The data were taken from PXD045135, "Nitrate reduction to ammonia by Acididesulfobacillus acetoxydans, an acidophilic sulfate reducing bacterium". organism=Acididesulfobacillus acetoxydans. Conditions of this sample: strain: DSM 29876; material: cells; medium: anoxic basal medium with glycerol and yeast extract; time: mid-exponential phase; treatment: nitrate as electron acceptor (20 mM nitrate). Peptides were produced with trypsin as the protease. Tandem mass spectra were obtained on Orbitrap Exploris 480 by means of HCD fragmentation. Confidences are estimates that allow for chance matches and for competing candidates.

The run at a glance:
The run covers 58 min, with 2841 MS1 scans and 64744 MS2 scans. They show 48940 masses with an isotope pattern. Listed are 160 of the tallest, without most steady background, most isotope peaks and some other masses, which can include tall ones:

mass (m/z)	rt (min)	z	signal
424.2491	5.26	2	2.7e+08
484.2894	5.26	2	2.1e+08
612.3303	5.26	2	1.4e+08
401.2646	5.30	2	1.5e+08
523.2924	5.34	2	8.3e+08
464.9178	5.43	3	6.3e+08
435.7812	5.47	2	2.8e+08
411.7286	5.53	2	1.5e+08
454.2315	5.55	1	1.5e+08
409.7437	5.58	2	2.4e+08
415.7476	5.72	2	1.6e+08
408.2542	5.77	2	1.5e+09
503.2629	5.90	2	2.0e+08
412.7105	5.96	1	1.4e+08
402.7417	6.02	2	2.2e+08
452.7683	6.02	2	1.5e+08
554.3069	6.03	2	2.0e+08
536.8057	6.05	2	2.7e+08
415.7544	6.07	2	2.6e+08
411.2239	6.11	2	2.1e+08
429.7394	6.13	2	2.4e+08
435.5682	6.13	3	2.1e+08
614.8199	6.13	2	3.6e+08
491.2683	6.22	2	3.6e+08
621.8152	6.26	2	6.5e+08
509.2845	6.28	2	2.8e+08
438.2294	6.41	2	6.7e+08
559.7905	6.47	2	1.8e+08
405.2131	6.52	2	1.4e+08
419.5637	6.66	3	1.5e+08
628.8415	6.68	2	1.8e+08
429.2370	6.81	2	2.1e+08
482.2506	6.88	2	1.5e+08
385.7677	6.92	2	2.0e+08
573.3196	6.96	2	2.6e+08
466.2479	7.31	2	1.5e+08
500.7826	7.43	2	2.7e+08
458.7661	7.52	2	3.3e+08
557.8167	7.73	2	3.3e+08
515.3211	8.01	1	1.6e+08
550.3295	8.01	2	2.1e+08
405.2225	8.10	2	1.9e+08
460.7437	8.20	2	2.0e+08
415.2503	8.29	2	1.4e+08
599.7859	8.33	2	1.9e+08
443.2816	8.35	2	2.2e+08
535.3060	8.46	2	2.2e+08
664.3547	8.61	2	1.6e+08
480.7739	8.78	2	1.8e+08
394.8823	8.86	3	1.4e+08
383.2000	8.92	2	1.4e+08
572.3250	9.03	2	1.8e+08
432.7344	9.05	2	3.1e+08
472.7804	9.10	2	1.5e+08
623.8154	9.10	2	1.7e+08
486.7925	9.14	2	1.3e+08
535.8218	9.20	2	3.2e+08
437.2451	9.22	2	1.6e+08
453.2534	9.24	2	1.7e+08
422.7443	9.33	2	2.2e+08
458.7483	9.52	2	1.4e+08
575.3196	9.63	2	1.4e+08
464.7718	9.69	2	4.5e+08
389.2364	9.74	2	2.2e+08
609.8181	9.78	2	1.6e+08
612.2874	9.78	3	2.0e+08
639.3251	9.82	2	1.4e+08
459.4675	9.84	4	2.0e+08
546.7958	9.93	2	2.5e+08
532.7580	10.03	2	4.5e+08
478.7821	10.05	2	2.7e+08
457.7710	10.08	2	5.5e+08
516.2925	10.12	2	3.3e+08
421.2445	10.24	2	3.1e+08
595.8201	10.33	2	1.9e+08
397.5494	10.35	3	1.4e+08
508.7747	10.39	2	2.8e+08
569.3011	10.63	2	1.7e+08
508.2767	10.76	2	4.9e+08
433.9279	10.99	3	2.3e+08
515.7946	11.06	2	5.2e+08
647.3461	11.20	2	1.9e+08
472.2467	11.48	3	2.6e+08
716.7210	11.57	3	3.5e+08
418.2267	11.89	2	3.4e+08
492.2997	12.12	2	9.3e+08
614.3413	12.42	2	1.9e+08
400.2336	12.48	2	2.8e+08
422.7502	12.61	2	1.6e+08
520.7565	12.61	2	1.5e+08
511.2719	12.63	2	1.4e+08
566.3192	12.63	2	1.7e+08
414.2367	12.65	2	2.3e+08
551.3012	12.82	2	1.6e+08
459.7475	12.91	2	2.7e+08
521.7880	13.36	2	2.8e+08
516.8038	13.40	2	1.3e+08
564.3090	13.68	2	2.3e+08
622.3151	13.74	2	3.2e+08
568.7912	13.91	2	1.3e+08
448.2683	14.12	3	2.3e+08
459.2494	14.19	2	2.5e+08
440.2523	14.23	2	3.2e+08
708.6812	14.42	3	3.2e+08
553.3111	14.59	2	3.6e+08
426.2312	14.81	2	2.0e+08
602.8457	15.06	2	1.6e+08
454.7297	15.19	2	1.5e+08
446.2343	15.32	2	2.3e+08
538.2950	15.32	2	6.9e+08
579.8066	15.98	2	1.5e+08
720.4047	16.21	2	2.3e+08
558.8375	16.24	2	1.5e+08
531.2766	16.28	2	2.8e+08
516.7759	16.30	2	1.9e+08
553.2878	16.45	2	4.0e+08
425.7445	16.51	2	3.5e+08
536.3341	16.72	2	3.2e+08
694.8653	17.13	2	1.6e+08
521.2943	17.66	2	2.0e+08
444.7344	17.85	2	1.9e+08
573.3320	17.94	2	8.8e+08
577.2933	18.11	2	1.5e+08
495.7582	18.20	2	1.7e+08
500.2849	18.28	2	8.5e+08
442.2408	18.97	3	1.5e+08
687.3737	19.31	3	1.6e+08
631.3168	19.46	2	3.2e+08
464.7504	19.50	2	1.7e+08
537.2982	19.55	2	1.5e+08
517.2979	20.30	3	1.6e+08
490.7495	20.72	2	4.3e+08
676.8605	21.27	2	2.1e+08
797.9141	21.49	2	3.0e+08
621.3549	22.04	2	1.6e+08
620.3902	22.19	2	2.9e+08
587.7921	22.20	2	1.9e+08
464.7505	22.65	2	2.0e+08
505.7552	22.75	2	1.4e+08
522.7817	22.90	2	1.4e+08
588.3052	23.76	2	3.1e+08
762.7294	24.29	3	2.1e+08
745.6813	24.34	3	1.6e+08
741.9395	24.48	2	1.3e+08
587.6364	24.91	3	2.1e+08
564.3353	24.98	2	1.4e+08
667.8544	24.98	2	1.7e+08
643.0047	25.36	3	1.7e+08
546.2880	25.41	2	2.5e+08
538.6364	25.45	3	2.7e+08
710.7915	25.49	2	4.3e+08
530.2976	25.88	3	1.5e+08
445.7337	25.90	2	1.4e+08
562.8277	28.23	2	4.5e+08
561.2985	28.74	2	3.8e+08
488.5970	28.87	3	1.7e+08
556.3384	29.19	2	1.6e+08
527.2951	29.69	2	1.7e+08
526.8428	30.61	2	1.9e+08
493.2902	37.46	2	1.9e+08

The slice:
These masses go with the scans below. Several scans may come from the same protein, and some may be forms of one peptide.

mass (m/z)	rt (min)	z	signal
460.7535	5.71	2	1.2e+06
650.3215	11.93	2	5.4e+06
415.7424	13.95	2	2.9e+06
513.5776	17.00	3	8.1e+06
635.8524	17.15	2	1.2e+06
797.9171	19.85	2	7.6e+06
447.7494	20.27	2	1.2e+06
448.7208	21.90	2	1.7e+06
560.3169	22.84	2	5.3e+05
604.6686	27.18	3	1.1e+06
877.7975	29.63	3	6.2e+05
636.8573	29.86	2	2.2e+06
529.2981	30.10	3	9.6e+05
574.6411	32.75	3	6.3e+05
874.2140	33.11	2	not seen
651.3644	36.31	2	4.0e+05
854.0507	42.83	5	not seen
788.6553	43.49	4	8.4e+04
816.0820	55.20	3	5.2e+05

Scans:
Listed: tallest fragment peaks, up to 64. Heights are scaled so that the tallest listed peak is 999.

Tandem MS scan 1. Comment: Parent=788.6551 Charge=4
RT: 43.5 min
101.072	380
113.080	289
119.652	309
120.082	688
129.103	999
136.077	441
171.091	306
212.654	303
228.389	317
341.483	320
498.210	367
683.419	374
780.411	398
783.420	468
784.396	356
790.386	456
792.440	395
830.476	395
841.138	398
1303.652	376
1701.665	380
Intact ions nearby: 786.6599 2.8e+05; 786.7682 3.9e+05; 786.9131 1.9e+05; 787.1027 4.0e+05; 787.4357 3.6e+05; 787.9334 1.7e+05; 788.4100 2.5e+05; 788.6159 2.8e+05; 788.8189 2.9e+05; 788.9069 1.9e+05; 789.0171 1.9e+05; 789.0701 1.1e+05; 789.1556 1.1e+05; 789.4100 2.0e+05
Top hit: AVSM(ox)LEAINGMGLFAALEKGMFADISRHR, doubtful / AVSMLEAINGM(ox)GLFAALEKGMFADISRHR, doubtful
Too few site-determining ions to place the modification firmly.
Peak annotations, taking the likeliest candidate:
- 783.420: y6
- 780.411: y13^2
- 1303.652: b13
- 784.396: precursor-17^4
- 120.082: imm F

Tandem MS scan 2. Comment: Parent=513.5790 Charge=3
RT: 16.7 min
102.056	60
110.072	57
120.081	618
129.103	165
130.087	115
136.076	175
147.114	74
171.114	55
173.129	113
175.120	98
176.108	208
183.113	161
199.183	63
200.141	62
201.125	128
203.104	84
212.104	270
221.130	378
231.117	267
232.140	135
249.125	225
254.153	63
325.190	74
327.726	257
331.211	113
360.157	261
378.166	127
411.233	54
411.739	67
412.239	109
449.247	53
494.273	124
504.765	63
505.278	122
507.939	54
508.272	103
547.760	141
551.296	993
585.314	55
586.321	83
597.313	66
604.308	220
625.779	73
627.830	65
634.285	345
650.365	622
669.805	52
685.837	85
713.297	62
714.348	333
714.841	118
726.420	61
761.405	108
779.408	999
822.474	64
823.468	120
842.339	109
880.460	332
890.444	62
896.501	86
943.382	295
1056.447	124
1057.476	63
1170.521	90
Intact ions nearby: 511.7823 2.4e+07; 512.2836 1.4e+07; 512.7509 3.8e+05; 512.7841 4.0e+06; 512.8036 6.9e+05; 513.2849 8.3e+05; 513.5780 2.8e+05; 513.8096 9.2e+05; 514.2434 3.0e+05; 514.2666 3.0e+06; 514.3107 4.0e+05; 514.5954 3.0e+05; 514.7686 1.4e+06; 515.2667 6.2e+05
Top hit: not identified
Some peaks fit a peptide that may have been co-isolated: FTEVGYVGR (2+), giving y1 175.120, y2 232.140, b2 249.125, y3 331.211, b3 378.166, y4 494.273, y5 551.296, y6 650.365, y7 779.408

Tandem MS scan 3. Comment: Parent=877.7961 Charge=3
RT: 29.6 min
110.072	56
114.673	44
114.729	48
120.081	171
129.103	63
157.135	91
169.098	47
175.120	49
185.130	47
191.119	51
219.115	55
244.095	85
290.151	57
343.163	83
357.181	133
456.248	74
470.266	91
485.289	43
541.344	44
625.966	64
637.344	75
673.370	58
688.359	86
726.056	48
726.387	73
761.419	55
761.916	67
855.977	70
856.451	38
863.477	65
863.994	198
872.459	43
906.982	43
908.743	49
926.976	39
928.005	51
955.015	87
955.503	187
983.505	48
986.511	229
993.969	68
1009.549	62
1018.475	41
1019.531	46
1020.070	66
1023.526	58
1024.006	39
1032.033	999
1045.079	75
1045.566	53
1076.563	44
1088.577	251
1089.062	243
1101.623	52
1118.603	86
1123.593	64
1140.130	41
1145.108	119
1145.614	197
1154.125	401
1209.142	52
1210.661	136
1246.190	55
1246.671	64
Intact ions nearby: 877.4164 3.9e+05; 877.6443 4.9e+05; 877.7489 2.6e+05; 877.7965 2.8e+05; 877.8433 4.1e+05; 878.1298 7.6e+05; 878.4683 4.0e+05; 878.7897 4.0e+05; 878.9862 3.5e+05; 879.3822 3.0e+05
Top hit: VDGALLPLSEDKLSRTDVEEFAAR, fairly confident
Peak annotations:
- 175.120: y1
- 761.419: y13^2
- 983.505: y17^2
- 1032.033: y18^2
- 1088.577: y19^2
- 1145.108: y20^2
- 1209.142: y22^2
- 343.163: b4
- 456.248: b5
- 688.359: y12-18^2
- 1023.526: y18-17^2
- 244.095: internal-DGA
- 290.151: internal-FAA
- 357.181: internal-DGAL
- 120.081: imm F
- 761.916: y13^2 M+1
- 1145.614: y20^2 M+1

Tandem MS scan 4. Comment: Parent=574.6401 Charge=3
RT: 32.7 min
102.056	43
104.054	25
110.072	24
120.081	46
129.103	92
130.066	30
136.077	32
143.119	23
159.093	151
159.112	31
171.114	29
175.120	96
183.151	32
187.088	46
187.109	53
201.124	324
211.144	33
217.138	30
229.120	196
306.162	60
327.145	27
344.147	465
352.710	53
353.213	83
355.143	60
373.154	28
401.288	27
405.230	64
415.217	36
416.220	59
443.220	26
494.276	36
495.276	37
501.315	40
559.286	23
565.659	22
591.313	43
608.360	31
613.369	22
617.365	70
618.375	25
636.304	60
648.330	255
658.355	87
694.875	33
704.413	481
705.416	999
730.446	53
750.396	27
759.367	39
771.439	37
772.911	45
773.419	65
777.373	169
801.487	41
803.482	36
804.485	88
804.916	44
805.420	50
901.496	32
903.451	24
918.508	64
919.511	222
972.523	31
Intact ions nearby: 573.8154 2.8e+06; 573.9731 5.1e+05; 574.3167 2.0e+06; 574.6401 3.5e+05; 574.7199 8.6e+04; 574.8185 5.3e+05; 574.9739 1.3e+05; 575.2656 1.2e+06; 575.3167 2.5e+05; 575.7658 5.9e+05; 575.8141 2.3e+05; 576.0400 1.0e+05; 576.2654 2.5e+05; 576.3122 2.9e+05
Top hit: LGMQTM(ox)DKAITDLLR, tentative / LGM(ox)QTMDKAITDLLR, doubtful
Too few site-determining ions to place the modification firmly.
Peak annotations, taking the likeliest candidate:
- 175.120: y1
- 401.288: y3
- 617.365: y5
- 730.446: y6
- 801.487: y7
- 804.916: y14^2
- 171.114: b2
- 772.911: y14-64^2
- 143.119: a2
- 104.054: imm M
- 773.419: y14-64^2 M+1
- 805.420: y14^2 M+1
Probable co-eluting peptide: DLDVPIFATR (2+), giving b2 229.120, b3 344.147, y4 494.276, y6 704.413, y7 803.482, y8 918.508

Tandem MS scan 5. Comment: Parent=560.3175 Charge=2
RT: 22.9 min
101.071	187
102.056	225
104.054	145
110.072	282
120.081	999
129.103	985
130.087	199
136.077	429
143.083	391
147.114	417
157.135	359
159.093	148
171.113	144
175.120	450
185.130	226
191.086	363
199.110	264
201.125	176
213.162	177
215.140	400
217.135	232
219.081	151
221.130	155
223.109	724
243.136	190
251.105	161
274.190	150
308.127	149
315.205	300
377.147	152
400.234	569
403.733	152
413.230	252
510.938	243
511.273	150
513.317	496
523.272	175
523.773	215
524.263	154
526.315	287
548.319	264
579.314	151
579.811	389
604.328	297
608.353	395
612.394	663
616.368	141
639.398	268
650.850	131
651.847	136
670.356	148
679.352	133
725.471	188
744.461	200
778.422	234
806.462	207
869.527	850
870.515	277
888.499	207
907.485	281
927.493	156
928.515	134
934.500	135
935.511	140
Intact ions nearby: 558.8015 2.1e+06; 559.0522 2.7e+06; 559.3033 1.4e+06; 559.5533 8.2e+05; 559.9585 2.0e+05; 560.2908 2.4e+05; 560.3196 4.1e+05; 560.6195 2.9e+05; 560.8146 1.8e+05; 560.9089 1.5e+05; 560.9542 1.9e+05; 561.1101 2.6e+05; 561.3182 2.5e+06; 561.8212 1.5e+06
Top hit: SYGSLVLPAGR, confident
Peak annotations:
- 175.120: y1
- 400.234: y4
- 513.317: y5
- 612.394: y6
- 725.471: y7
- 869.527: y9
- 251.105: b2
- 308.127: b3
- 888.499: b9
- 377.147: b4-18
- 927.493: b10-18
- 223.109: a2
- 136.077: imm Y

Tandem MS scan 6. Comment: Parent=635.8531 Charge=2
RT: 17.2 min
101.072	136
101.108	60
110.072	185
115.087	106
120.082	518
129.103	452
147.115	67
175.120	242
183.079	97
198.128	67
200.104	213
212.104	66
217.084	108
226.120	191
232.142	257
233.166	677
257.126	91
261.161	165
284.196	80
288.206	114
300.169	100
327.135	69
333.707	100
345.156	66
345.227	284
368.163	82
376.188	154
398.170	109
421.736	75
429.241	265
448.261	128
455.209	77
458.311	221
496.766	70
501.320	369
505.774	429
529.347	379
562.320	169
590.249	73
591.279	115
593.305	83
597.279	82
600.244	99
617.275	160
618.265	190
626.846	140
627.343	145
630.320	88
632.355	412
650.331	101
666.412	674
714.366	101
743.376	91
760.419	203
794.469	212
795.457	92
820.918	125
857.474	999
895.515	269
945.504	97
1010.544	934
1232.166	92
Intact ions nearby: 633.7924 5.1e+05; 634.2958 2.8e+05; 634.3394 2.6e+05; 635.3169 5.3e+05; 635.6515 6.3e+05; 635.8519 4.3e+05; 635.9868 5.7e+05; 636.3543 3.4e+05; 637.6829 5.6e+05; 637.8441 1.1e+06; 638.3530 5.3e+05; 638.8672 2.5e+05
Top hit: FIDTQHAIIGR, confident
Peak annotations:
- 175.120: y1
- 232.142: y2
- 345.227: y3
- 458.311: y4
- 529.347: y5
- 666.412: y6
- 333.707: y6^2
- 794.469: y7
- 895.515: y8
- 448.261: y8^2
- 1010.544: y9
- 505.774: y9^2
- 562.320: y10^2
- 261.161: b2
- 376.188: b3
- 496.766: y9-18^2
- 233.166: a2
- 626.846: precursor-18^2
- 627.343: precursor-17^2
- 217.084: internal-DT
- 284.196: internal-IIG
- 101.072: imm Q
- 110.072: imm H
- 120.082: imm F

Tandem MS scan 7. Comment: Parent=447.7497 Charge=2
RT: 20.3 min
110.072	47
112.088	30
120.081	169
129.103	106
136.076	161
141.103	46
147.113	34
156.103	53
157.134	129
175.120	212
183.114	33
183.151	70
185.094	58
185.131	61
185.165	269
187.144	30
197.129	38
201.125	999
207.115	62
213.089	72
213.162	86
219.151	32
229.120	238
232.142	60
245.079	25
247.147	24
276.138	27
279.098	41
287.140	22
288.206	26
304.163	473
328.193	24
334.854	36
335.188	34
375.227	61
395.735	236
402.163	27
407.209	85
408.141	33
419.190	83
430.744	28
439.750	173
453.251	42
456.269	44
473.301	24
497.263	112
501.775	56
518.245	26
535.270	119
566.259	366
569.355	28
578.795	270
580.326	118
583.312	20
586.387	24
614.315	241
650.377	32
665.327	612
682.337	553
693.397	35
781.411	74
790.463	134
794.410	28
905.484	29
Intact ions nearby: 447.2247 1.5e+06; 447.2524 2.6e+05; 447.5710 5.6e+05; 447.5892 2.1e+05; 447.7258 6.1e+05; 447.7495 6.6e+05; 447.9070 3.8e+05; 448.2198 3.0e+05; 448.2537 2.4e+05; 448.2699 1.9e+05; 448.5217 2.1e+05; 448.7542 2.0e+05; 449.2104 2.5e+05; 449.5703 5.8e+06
Top hit: LVFQTMR, confident
Peak annotations:
- 175.120: y1
- 407.209: y3
- 535.270: y4
- 682.337: y5
- 781.411: y6
- 213.162: b2
- 518.245: y4-17
- 185.165: a2
- 112.088: imm R-17
- 120.081: imm F

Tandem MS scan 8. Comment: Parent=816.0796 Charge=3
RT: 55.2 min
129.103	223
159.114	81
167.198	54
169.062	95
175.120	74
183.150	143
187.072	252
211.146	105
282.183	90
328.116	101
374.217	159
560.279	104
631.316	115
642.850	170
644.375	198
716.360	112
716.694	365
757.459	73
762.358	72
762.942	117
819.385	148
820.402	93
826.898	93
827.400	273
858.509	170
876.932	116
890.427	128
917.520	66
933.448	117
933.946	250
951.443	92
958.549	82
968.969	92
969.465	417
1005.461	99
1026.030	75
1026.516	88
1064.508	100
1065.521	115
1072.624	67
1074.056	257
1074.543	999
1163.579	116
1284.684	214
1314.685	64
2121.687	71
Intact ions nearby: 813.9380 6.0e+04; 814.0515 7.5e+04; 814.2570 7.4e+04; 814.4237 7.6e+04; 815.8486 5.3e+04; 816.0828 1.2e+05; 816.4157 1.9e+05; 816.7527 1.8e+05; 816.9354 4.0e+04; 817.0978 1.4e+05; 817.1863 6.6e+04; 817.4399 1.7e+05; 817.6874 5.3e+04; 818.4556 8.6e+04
Top hit: EGIPLANVVVDALQDAGMAADGAAR with a sodium ion in place of a proton (+21.982 Da) (unlocalised), fairly confident
Peak annotations:
- 175.120: y1
- 374.217: y4
- 560.279: y6
- 631.316: y7
- 762.358: y8
- 819.385: y9
- 890.427: y10
- 1005.461: y11
- 826.898: y17^2
- 933.448: y19^2
- 968.969: y20^2
- 1074.056: y22^2
- 716.360: y22^3
- 187.072: b2
- 1065.521: y22-17^2
- 169.062: b2-18
- 282.183: internal-PLA
- 933.946: y19^2 M+1

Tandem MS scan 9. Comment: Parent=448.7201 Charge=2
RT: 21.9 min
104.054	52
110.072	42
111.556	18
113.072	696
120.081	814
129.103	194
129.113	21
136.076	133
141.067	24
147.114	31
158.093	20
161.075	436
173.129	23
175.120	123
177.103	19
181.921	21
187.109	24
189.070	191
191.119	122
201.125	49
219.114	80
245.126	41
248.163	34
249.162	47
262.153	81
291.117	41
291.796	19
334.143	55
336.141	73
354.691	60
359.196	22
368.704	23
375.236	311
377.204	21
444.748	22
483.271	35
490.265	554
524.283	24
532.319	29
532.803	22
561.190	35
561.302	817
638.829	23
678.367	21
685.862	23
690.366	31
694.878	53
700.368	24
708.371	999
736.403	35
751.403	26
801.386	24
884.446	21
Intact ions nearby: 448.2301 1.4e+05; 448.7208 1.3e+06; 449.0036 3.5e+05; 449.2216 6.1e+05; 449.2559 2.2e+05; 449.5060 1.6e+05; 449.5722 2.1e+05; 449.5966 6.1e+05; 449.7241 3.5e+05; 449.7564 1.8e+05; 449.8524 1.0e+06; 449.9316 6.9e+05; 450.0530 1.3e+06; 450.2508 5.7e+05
Top hit: GMFADISR, confident
Peak annotations:
- 175.120: y1
- 262.153: y2
- 375.236: y3
- 490.265: y4
- 561.302: y5
- 708.371: y6
- 354.691: y6^2
- 189.070: b2
- 336.141: b3
- 158.093: y1-17
- 245.126: y2-17
- 690.366: y6-18
- 161.075: a2
- 173.129: internal-IS-28
- 191.119: internal-FA-28
- 201.125: internal-IS
- 219.114: internal-FA
- 334.143: internal-FAD
- 104.054: imm M
- 120.081: imm F
- 129.113: imm R

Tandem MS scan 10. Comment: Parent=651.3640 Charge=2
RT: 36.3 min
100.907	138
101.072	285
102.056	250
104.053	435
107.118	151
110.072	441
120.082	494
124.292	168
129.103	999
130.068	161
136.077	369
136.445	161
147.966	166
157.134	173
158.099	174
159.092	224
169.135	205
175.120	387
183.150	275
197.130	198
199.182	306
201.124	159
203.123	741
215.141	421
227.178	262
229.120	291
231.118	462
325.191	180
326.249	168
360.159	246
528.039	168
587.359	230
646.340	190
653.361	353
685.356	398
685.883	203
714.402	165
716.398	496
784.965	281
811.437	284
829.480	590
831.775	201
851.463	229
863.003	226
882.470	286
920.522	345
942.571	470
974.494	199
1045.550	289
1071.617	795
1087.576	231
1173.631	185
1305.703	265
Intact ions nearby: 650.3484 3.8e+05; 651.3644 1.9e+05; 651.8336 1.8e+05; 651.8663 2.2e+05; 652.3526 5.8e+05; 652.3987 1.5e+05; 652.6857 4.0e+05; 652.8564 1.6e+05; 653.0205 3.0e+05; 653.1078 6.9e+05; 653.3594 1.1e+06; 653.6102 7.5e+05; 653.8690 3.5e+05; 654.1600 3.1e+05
Top hit: MVEILELEGLR, confident
Peak annotations:
- 175.120: y1
- 587.359: y5
- 716.398: y6
- 829.480: y7
- 942.571: y8
- 1071.617: y9
- 231.118: b2
- 360.159: b3
- 203.123: a2
- 102.056: imm E
- 104.053: imm M

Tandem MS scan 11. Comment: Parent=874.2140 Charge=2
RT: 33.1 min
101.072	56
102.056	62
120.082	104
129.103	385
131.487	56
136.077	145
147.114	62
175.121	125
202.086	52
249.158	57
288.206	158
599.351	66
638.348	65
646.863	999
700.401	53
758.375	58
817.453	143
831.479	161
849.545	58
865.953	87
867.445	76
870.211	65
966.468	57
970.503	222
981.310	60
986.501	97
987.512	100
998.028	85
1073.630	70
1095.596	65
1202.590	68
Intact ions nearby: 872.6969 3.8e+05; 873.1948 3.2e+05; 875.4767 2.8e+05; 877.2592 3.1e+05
Top hit: unassigned

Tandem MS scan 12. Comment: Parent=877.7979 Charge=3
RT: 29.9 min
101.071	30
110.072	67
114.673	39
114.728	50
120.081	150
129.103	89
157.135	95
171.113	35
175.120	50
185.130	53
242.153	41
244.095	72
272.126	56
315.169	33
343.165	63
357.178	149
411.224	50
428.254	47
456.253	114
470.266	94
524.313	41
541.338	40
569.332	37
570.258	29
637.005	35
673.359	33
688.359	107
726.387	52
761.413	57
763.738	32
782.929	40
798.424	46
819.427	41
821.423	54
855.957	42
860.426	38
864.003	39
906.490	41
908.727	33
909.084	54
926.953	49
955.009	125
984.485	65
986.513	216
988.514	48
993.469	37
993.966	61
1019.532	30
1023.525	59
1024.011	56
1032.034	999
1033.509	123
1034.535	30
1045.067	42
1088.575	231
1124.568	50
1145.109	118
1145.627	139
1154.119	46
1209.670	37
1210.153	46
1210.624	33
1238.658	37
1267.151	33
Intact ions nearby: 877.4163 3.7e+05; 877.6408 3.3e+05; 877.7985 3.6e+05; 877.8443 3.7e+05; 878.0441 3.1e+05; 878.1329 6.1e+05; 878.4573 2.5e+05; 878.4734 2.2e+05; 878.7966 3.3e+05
Same precursor as scan 3 and at about the same time. Shared peaks include that scan's b4, b5, y1, y13^2, y18^2, y19^2 and y20^2.
Top hit: VDGALLPLSEDKLSRTDVEEFAAR, fairly confident
Peak annotations:
- 175.120: y1
- 821.423: y7
- 761.413: y13^2
- 926.953: y16^2
- 1032.034: y18^2
- 1088.575: y19^2
- 1145.109: y20^2
- 272.126: b3
- 343.165: b4
- 456.253: b5
- 569.332: b6
- 1238.658: b12
- 688.359: y12-18^2
- 1023.525: y18-17^2
- 315.169: a4
- 428.254: a5
- 541.338: a6
- 157.135: internal-AL-28
- 185.130: internal-AL
- 242.153: internal-GAL
- 244.095: internal-DGA
- 357.178: internal-DGAL
- 120.081: imm F

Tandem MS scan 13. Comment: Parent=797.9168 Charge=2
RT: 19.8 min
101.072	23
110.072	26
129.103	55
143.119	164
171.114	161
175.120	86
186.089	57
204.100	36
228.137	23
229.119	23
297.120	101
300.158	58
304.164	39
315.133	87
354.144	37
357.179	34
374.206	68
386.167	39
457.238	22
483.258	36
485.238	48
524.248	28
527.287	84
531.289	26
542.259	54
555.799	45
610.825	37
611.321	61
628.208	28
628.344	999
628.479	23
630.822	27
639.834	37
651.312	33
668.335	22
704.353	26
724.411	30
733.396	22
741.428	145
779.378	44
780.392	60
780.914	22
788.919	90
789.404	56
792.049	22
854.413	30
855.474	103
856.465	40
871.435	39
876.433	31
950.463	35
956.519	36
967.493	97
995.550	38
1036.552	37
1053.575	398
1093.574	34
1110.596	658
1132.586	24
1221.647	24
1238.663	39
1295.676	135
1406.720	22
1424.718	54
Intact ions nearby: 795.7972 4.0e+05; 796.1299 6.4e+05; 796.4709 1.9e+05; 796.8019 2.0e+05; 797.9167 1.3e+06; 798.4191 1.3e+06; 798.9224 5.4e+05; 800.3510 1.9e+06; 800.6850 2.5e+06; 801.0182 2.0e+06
Top hit: AVEGQGPTNIPNLER, confident
Peak annotations:
- 175.120: y1
- 304.164: y2
- 531.289: y4
- 628.344: y5
- 741.428: y6
- 855.474: y7
- 956.519: y8
- 1053.575: y9
- 527.287: y9^2
- 1110.596: y10
- 555.799: y10^2
- 1238.663: y11
- 1295.676: y12
- 1424.718: y13
- 171.114: b2
- 300.158: b3
- 357.179: b4
- 485.238: b5
- 542.259: b6
- 854.413: b9
- 967.493: b10
- 611.321: y5-17
- 1036.552: y9-17
- 1093.574: y10-17
- 610.825: y11-18^2
- 639.834: y12-17^2
- 1406.720: y13-18
- 704.353: y13-17^2
- 524.248: b6-18
- 950.463: b10-17
- 143.119: a2
- 788.919: precursor-18^2
- 789.404: precursor-17^2
- 186.089: internal-GQ
- 228.137: internal-NI
- 229.119: internal-VE
- 297.120: internal-EGQ-18
- 315.133: internal-EGQ
- 101.072: imm Q

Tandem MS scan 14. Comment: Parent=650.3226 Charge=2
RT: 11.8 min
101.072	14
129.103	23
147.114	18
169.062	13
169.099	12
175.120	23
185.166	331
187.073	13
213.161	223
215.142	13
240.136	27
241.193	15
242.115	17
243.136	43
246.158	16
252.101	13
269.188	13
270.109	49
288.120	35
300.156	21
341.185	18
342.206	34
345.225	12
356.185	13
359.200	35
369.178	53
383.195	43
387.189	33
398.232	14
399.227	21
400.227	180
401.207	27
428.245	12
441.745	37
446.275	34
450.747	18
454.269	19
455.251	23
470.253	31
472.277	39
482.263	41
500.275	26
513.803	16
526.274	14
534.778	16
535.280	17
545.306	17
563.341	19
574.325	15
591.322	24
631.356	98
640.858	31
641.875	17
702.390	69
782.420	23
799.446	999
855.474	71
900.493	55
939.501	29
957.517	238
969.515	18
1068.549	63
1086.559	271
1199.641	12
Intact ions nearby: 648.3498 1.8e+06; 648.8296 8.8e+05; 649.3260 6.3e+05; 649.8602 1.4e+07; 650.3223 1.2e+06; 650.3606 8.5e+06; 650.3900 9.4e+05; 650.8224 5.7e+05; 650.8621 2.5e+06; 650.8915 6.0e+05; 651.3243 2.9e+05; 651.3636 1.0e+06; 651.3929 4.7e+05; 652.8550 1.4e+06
Top hit: DSQNPGGVSVPSR, fairly confident
Peak annotations:
- 175.120: y1
- 545.306: y5
- 855.474: y9
- 969.515: y10
- 101.072: imm Q
Probable co-eluting peptide: VLEGTPAGQTVAR (2+), giving b2 213.161, y2 246.158, b3 342.206, y3 345.225, b4 399.227, y4 446.275, b5 500.275, y6 631.356, y7 702.390, y8 799.446, y9 900.493, y10 957.517, y11 1086.559, y12 1199.641

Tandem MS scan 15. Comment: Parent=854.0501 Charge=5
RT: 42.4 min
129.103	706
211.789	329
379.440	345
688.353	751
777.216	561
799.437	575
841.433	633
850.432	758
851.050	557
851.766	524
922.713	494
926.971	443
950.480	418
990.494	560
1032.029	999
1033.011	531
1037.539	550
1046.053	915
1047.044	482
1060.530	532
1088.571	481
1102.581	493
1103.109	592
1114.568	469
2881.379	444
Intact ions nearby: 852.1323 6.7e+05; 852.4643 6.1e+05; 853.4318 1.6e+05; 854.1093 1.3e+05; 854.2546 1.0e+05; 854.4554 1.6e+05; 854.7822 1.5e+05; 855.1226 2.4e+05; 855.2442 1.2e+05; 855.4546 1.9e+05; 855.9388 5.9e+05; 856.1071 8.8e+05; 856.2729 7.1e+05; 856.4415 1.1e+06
Against scan 12, this peptide measures about 1634.84 Da heavier. The peaks in common include that scan's y16^2, y18^2 and y19^2.
Top hit: ASDIHLSVESPPVFRVDGALLPLSEDKLSRTDVEEFAAR, tentative
Peak annotations:
- 926.971: y16^2
- 1032.029: y18^2
- 688.353: y18^3
- 1088.571: y19^2
- 1046.053: b20^2
- 1102.581: b21^2
- 1037.539: b20-17^2

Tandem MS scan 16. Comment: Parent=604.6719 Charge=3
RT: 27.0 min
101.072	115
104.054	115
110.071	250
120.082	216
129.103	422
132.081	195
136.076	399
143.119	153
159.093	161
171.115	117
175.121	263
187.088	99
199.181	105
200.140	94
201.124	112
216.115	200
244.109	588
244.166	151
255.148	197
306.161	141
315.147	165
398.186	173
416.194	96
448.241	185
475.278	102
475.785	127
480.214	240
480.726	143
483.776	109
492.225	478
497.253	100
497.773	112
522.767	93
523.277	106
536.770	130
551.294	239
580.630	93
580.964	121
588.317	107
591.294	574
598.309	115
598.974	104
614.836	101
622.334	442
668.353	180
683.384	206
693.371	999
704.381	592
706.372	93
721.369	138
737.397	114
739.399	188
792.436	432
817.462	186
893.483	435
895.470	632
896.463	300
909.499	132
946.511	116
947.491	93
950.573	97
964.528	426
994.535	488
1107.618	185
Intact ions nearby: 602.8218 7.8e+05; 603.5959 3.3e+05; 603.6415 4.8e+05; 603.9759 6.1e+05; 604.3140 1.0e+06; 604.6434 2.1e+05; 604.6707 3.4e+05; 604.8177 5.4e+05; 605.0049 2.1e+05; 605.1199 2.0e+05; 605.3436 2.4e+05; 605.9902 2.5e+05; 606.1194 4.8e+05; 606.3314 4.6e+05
Top hit: AVLRQDPDVILVGEMR isolated at M+1, confident
Peak annotations:
- 175.121: y1
- 306.161: y2
- 492.225: y4
- 591.294: y5
- 704.381: y6
- 817.462: y7
- 171.115: b2
- 683.384: b6
- 895.470: b8
- 448.241: b8^2
- 994.535: b9
- 497.773: b9^2
- 1107.618: b10
- 143.119: a2
- 497.253: internal-RQDP
- 101.072: imm Q
- 104.054: imm M

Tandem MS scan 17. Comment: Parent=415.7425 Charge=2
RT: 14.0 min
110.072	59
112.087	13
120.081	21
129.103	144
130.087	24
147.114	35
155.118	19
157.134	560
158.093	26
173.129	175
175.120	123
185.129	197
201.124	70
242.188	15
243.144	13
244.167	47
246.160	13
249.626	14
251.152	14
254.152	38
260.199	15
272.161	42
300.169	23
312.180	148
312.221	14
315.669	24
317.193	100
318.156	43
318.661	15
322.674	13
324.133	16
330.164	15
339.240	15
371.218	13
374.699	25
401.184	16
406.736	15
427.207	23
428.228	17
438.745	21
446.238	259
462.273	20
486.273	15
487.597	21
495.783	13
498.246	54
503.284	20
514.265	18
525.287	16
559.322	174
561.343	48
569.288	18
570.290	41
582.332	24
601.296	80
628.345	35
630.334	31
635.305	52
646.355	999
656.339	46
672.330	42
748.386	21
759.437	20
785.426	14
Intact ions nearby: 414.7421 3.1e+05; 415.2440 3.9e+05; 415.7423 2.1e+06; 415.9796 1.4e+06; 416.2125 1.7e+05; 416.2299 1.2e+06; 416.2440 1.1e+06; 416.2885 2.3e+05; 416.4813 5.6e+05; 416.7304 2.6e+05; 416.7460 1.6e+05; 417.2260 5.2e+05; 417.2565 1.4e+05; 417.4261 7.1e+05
Top hit: ALSLEAAR, confident
Peak annotations:
- 175.120: y1
- 246.160: y2
- 317.193: y3
- 446.238: y4
- 559.322: y5
- 646.355: y6
- 759.437: y7
- 185.129: b2
- 272.161: b3
- 158.093: y1-17
- 300.169: y3-17
- 428.228: y4-18
- 628.345: y6-18
- 371.218: y7-18^2
- 254.152: b3-18
- 157.134: a2
- 244.167: a3
- 406.736: precursor-18^2
- 112.087: imm R-17
Probable co-eluting peptide: SLREDALKLHADHR (4+), giving b2 201.124, y2 312.180, y3 427.207, y4 498.246, b5 601.296, y5 635.305, b6 672.330, y6 748.386

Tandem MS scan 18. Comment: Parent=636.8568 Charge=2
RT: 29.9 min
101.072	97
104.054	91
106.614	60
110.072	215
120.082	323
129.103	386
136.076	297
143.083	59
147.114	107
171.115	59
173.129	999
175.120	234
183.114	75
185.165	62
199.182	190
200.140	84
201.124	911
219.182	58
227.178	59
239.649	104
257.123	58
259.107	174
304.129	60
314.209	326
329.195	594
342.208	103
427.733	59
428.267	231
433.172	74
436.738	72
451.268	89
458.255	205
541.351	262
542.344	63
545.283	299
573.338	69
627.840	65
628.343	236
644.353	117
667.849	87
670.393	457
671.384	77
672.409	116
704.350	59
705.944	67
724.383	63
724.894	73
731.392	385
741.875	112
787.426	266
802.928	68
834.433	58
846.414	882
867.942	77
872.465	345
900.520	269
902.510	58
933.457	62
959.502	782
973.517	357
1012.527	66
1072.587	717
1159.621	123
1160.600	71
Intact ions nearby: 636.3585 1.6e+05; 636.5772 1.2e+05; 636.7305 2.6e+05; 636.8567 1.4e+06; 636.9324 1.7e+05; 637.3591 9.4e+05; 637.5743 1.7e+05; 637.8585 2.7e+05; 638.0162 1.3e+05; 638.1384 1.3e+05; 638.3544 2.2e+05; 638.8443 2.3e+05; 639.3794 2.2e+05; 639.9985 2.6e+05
Top hit: TVILDSVSPWR, confident
Peak annotations:
- 175.120: y1
- 458.255: y3
- 545.283: y4
- 644.353: y5
- 731.392: y6
- 846.414: y7
- 959.502: y8
- 1072.587: y9
- 201.124: b2
- 314.209: b3
- 183.114: b2-18
- 173.129: a2
- 627.840: precursor-18^2
- 628.343: precursor-17^2
- 199.182: internal-IL-28
- 227.178: internal-IL

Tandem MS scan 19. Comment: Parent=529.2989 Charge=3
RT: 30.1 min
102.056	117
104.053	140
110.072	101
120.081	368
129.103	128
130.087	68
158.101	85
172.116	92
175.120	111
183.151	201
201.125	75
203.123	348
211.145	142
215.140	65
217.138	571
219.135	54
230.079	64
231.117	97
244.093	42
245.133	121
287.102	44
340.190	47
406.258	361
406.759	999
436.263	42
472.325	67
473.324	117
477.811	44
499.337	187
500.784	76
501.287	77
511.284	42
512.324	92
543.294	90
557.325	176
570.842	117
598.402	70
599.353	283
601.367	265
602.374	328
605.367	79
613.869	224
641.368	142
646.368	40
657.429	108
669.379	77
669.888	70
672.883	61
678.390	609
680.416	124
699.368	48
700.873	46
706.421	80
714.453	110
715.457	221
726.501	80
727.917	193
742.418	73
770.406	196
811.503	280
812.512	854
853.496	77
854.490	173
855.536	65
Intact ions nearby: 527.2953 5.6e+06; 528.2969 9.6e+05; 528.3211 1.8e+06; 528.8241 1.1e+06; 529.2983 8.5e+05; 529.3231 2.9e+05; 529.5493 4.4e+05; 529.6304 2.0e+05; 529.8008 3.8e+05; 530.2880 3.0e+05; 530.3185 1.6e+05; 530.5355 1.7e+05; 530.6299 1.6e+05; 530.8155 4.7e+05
Top hit: MVEILELEGLRQR, confident
Peak annotations:
- 175.120: y1
- 436.263: y7^2
- 500.784: y8^2
- 557.325: y9^2
- 613.869: y10^2
- 678.390: y11^2
- 727.917: y12^2
- 231.117: b2
- 853.496: y7-18
- 854.490: y7-17
- 669.379: y11-18^2
- 203.123: a2
- 102.056: imm E
- 104.053: imm M
- 501.287: y8^2 M+1
Probable co-eluting peptide: LRLEEEFGGEVEKVPVKR (4+), giving y4 499.337, b4 512.324, b5 641.368, y6 726.501, b6 770.406

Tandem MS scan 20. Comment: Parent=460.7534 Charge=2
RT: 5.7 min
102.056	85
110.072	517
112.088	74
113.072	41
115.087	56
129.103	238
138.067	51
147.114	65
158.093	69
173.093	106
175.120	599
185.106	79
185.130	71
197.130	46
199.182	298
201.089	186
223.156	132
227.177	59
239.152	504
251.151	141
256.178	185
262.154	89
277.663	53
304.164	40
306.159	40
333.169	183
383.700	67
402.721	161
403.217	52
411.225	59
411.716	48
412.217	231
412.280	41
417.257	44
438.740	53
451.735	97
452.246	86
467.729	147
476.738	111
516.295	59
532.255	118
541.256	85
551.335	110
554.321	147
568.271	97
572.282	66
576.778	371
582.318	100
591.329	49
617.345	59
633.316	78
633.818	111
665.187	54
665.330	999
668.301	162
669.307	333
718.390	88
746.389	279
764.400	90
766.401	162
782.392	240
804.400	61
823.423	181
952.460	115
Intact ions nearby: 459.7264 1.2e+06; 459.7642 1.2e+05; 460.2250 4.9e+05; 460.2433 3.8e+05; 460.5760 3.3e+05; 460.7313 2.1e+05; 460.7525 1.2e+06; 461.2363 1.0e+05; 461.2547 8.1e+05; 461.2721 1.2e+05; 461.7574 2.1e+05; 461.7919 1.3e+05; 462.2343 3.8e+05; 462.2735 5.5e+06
Top hit: VRPYTER, confident
Peak annotations:
- 175.120: y1
- 304.164: y2
- 568.271: y4
- 665.330: y5
- 333.169: y5^2
- 256.178: b2
- 516.295: b4
- 617.345: b5
- 746.389: b6
- 158.093: y1-17
- 804.400: y6-17
- 239.152: b2-17
- 718.390: a6
- 102.056: imm E
- 112.088: imm R-17
Probable co-eluting peptide: ILAEEGPDHNKR (3+), giving b2 227.177, y3 417.257, y4 554.321, y6 766.401, y7 823.423, y8 952.460

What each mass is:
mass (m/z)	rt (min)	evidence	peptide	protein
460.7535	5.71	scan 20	VRPYTER	D-lysine 5,6-aminomutase alpha subunit (A0A8S0W384)
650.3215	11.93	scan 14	DSQNPGGVSVPSR	D-lysine 5,6-aminomutase alpha subunit (A0A8S0W384)
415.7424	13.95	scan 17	ALSLEAAR	D-lysine 5,6-aminomutase alpha subunit (A0A8S0W384)
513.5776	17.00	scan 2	not assigned	-
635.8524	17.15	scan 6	FIDTQHAIIGR	DUF445 domain-containing protein (A0A8S0VW58)
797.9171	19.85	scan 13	AVEGQGPTNIPNLER	D-lysine 5,6-aminomutase alpha subunit (A0A8S0W384)
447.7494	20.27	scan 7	LVFQTMR	D-lysine 5,6-aminomutase alpha subunit (A0A8S0W384)
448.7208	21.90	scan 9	GMFADISR	D-lysine 5,6-aminomutase alpha subunit (A0A8S0W384)
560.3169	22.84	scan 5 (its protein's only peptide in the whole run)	SYGSLVLPAGR	Stage II sporulation protein R (A0A8S0XA62) (rests on one peptide)
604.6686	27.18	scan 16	AVLRQDPDVILVGEMR isolated at M+1	Twitching mobility protein (A0A8S0WP09)
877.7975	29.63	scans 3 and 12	VDGALLPLSEDKLSRTDVEEFAAR	Twitching mobility protein (A0A8S0WP09)
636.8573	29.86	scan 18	TVILDSVSPWR	Acetyltransferase (A0A8S0W591)
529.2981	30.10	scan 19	MVEILELEGLRQR	D-lysine 5,6-aminomutase alpha subunit (A0A8S0W384)
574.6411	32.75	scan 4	LGMQTM(ox)DKAITDLLR (site uncertain)	Twitching mobility protein (A0A8S0WP09)
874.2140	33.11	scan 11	not assigned	-
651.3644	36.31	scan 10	MVEILELEGLR	D-lysine 5,6-aminomutase alpha subunit (A0A8S0W384)
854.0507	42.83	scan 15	ASDIHLSVESPPVFRVDGALLPLSEDKLSRTDVEEFAAR (uncertain)	Twitching mobility protein (A0A8S0WP09), if the peptide is right
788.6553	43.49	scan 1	AVSM(ox)LEAINGMGLFAALEKGMFADISRHR (only a guess)	D-lysine 5,6-aminomutase alpha subunit (A0A8S0W384), if the peptide is right
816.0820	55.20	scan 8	EGIPLANVVVDALQDAGMAADGAAR plus a sodium ion in place of a proton (+21.982 Da), site not determined	D-lysine 5,6-aminomutase alpha subunit (A0A8S0W384)

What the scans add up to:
- Scans 3, 4, 12 and 16: 3 peptides of Twitching mobility protein (DEACI_1537, A0A8S0WP09). These scans cover residues 31-54, 192-207 and 313-327 of its 352 residues. Scan 15 may belong here too.
- Scans 7, 8, 9, 10, 13, 14, 17, 19 and 20: 9 peptides of D-lysine 5,6-aminomutase alpha subunit (DEACI_2074, A0A8S0W384). These scans cover residues 2-8, 59-83, 426-440, 484-491, 544-558, 625-637 and 825-837 of its 886 residues. Scan 1 may belong here too.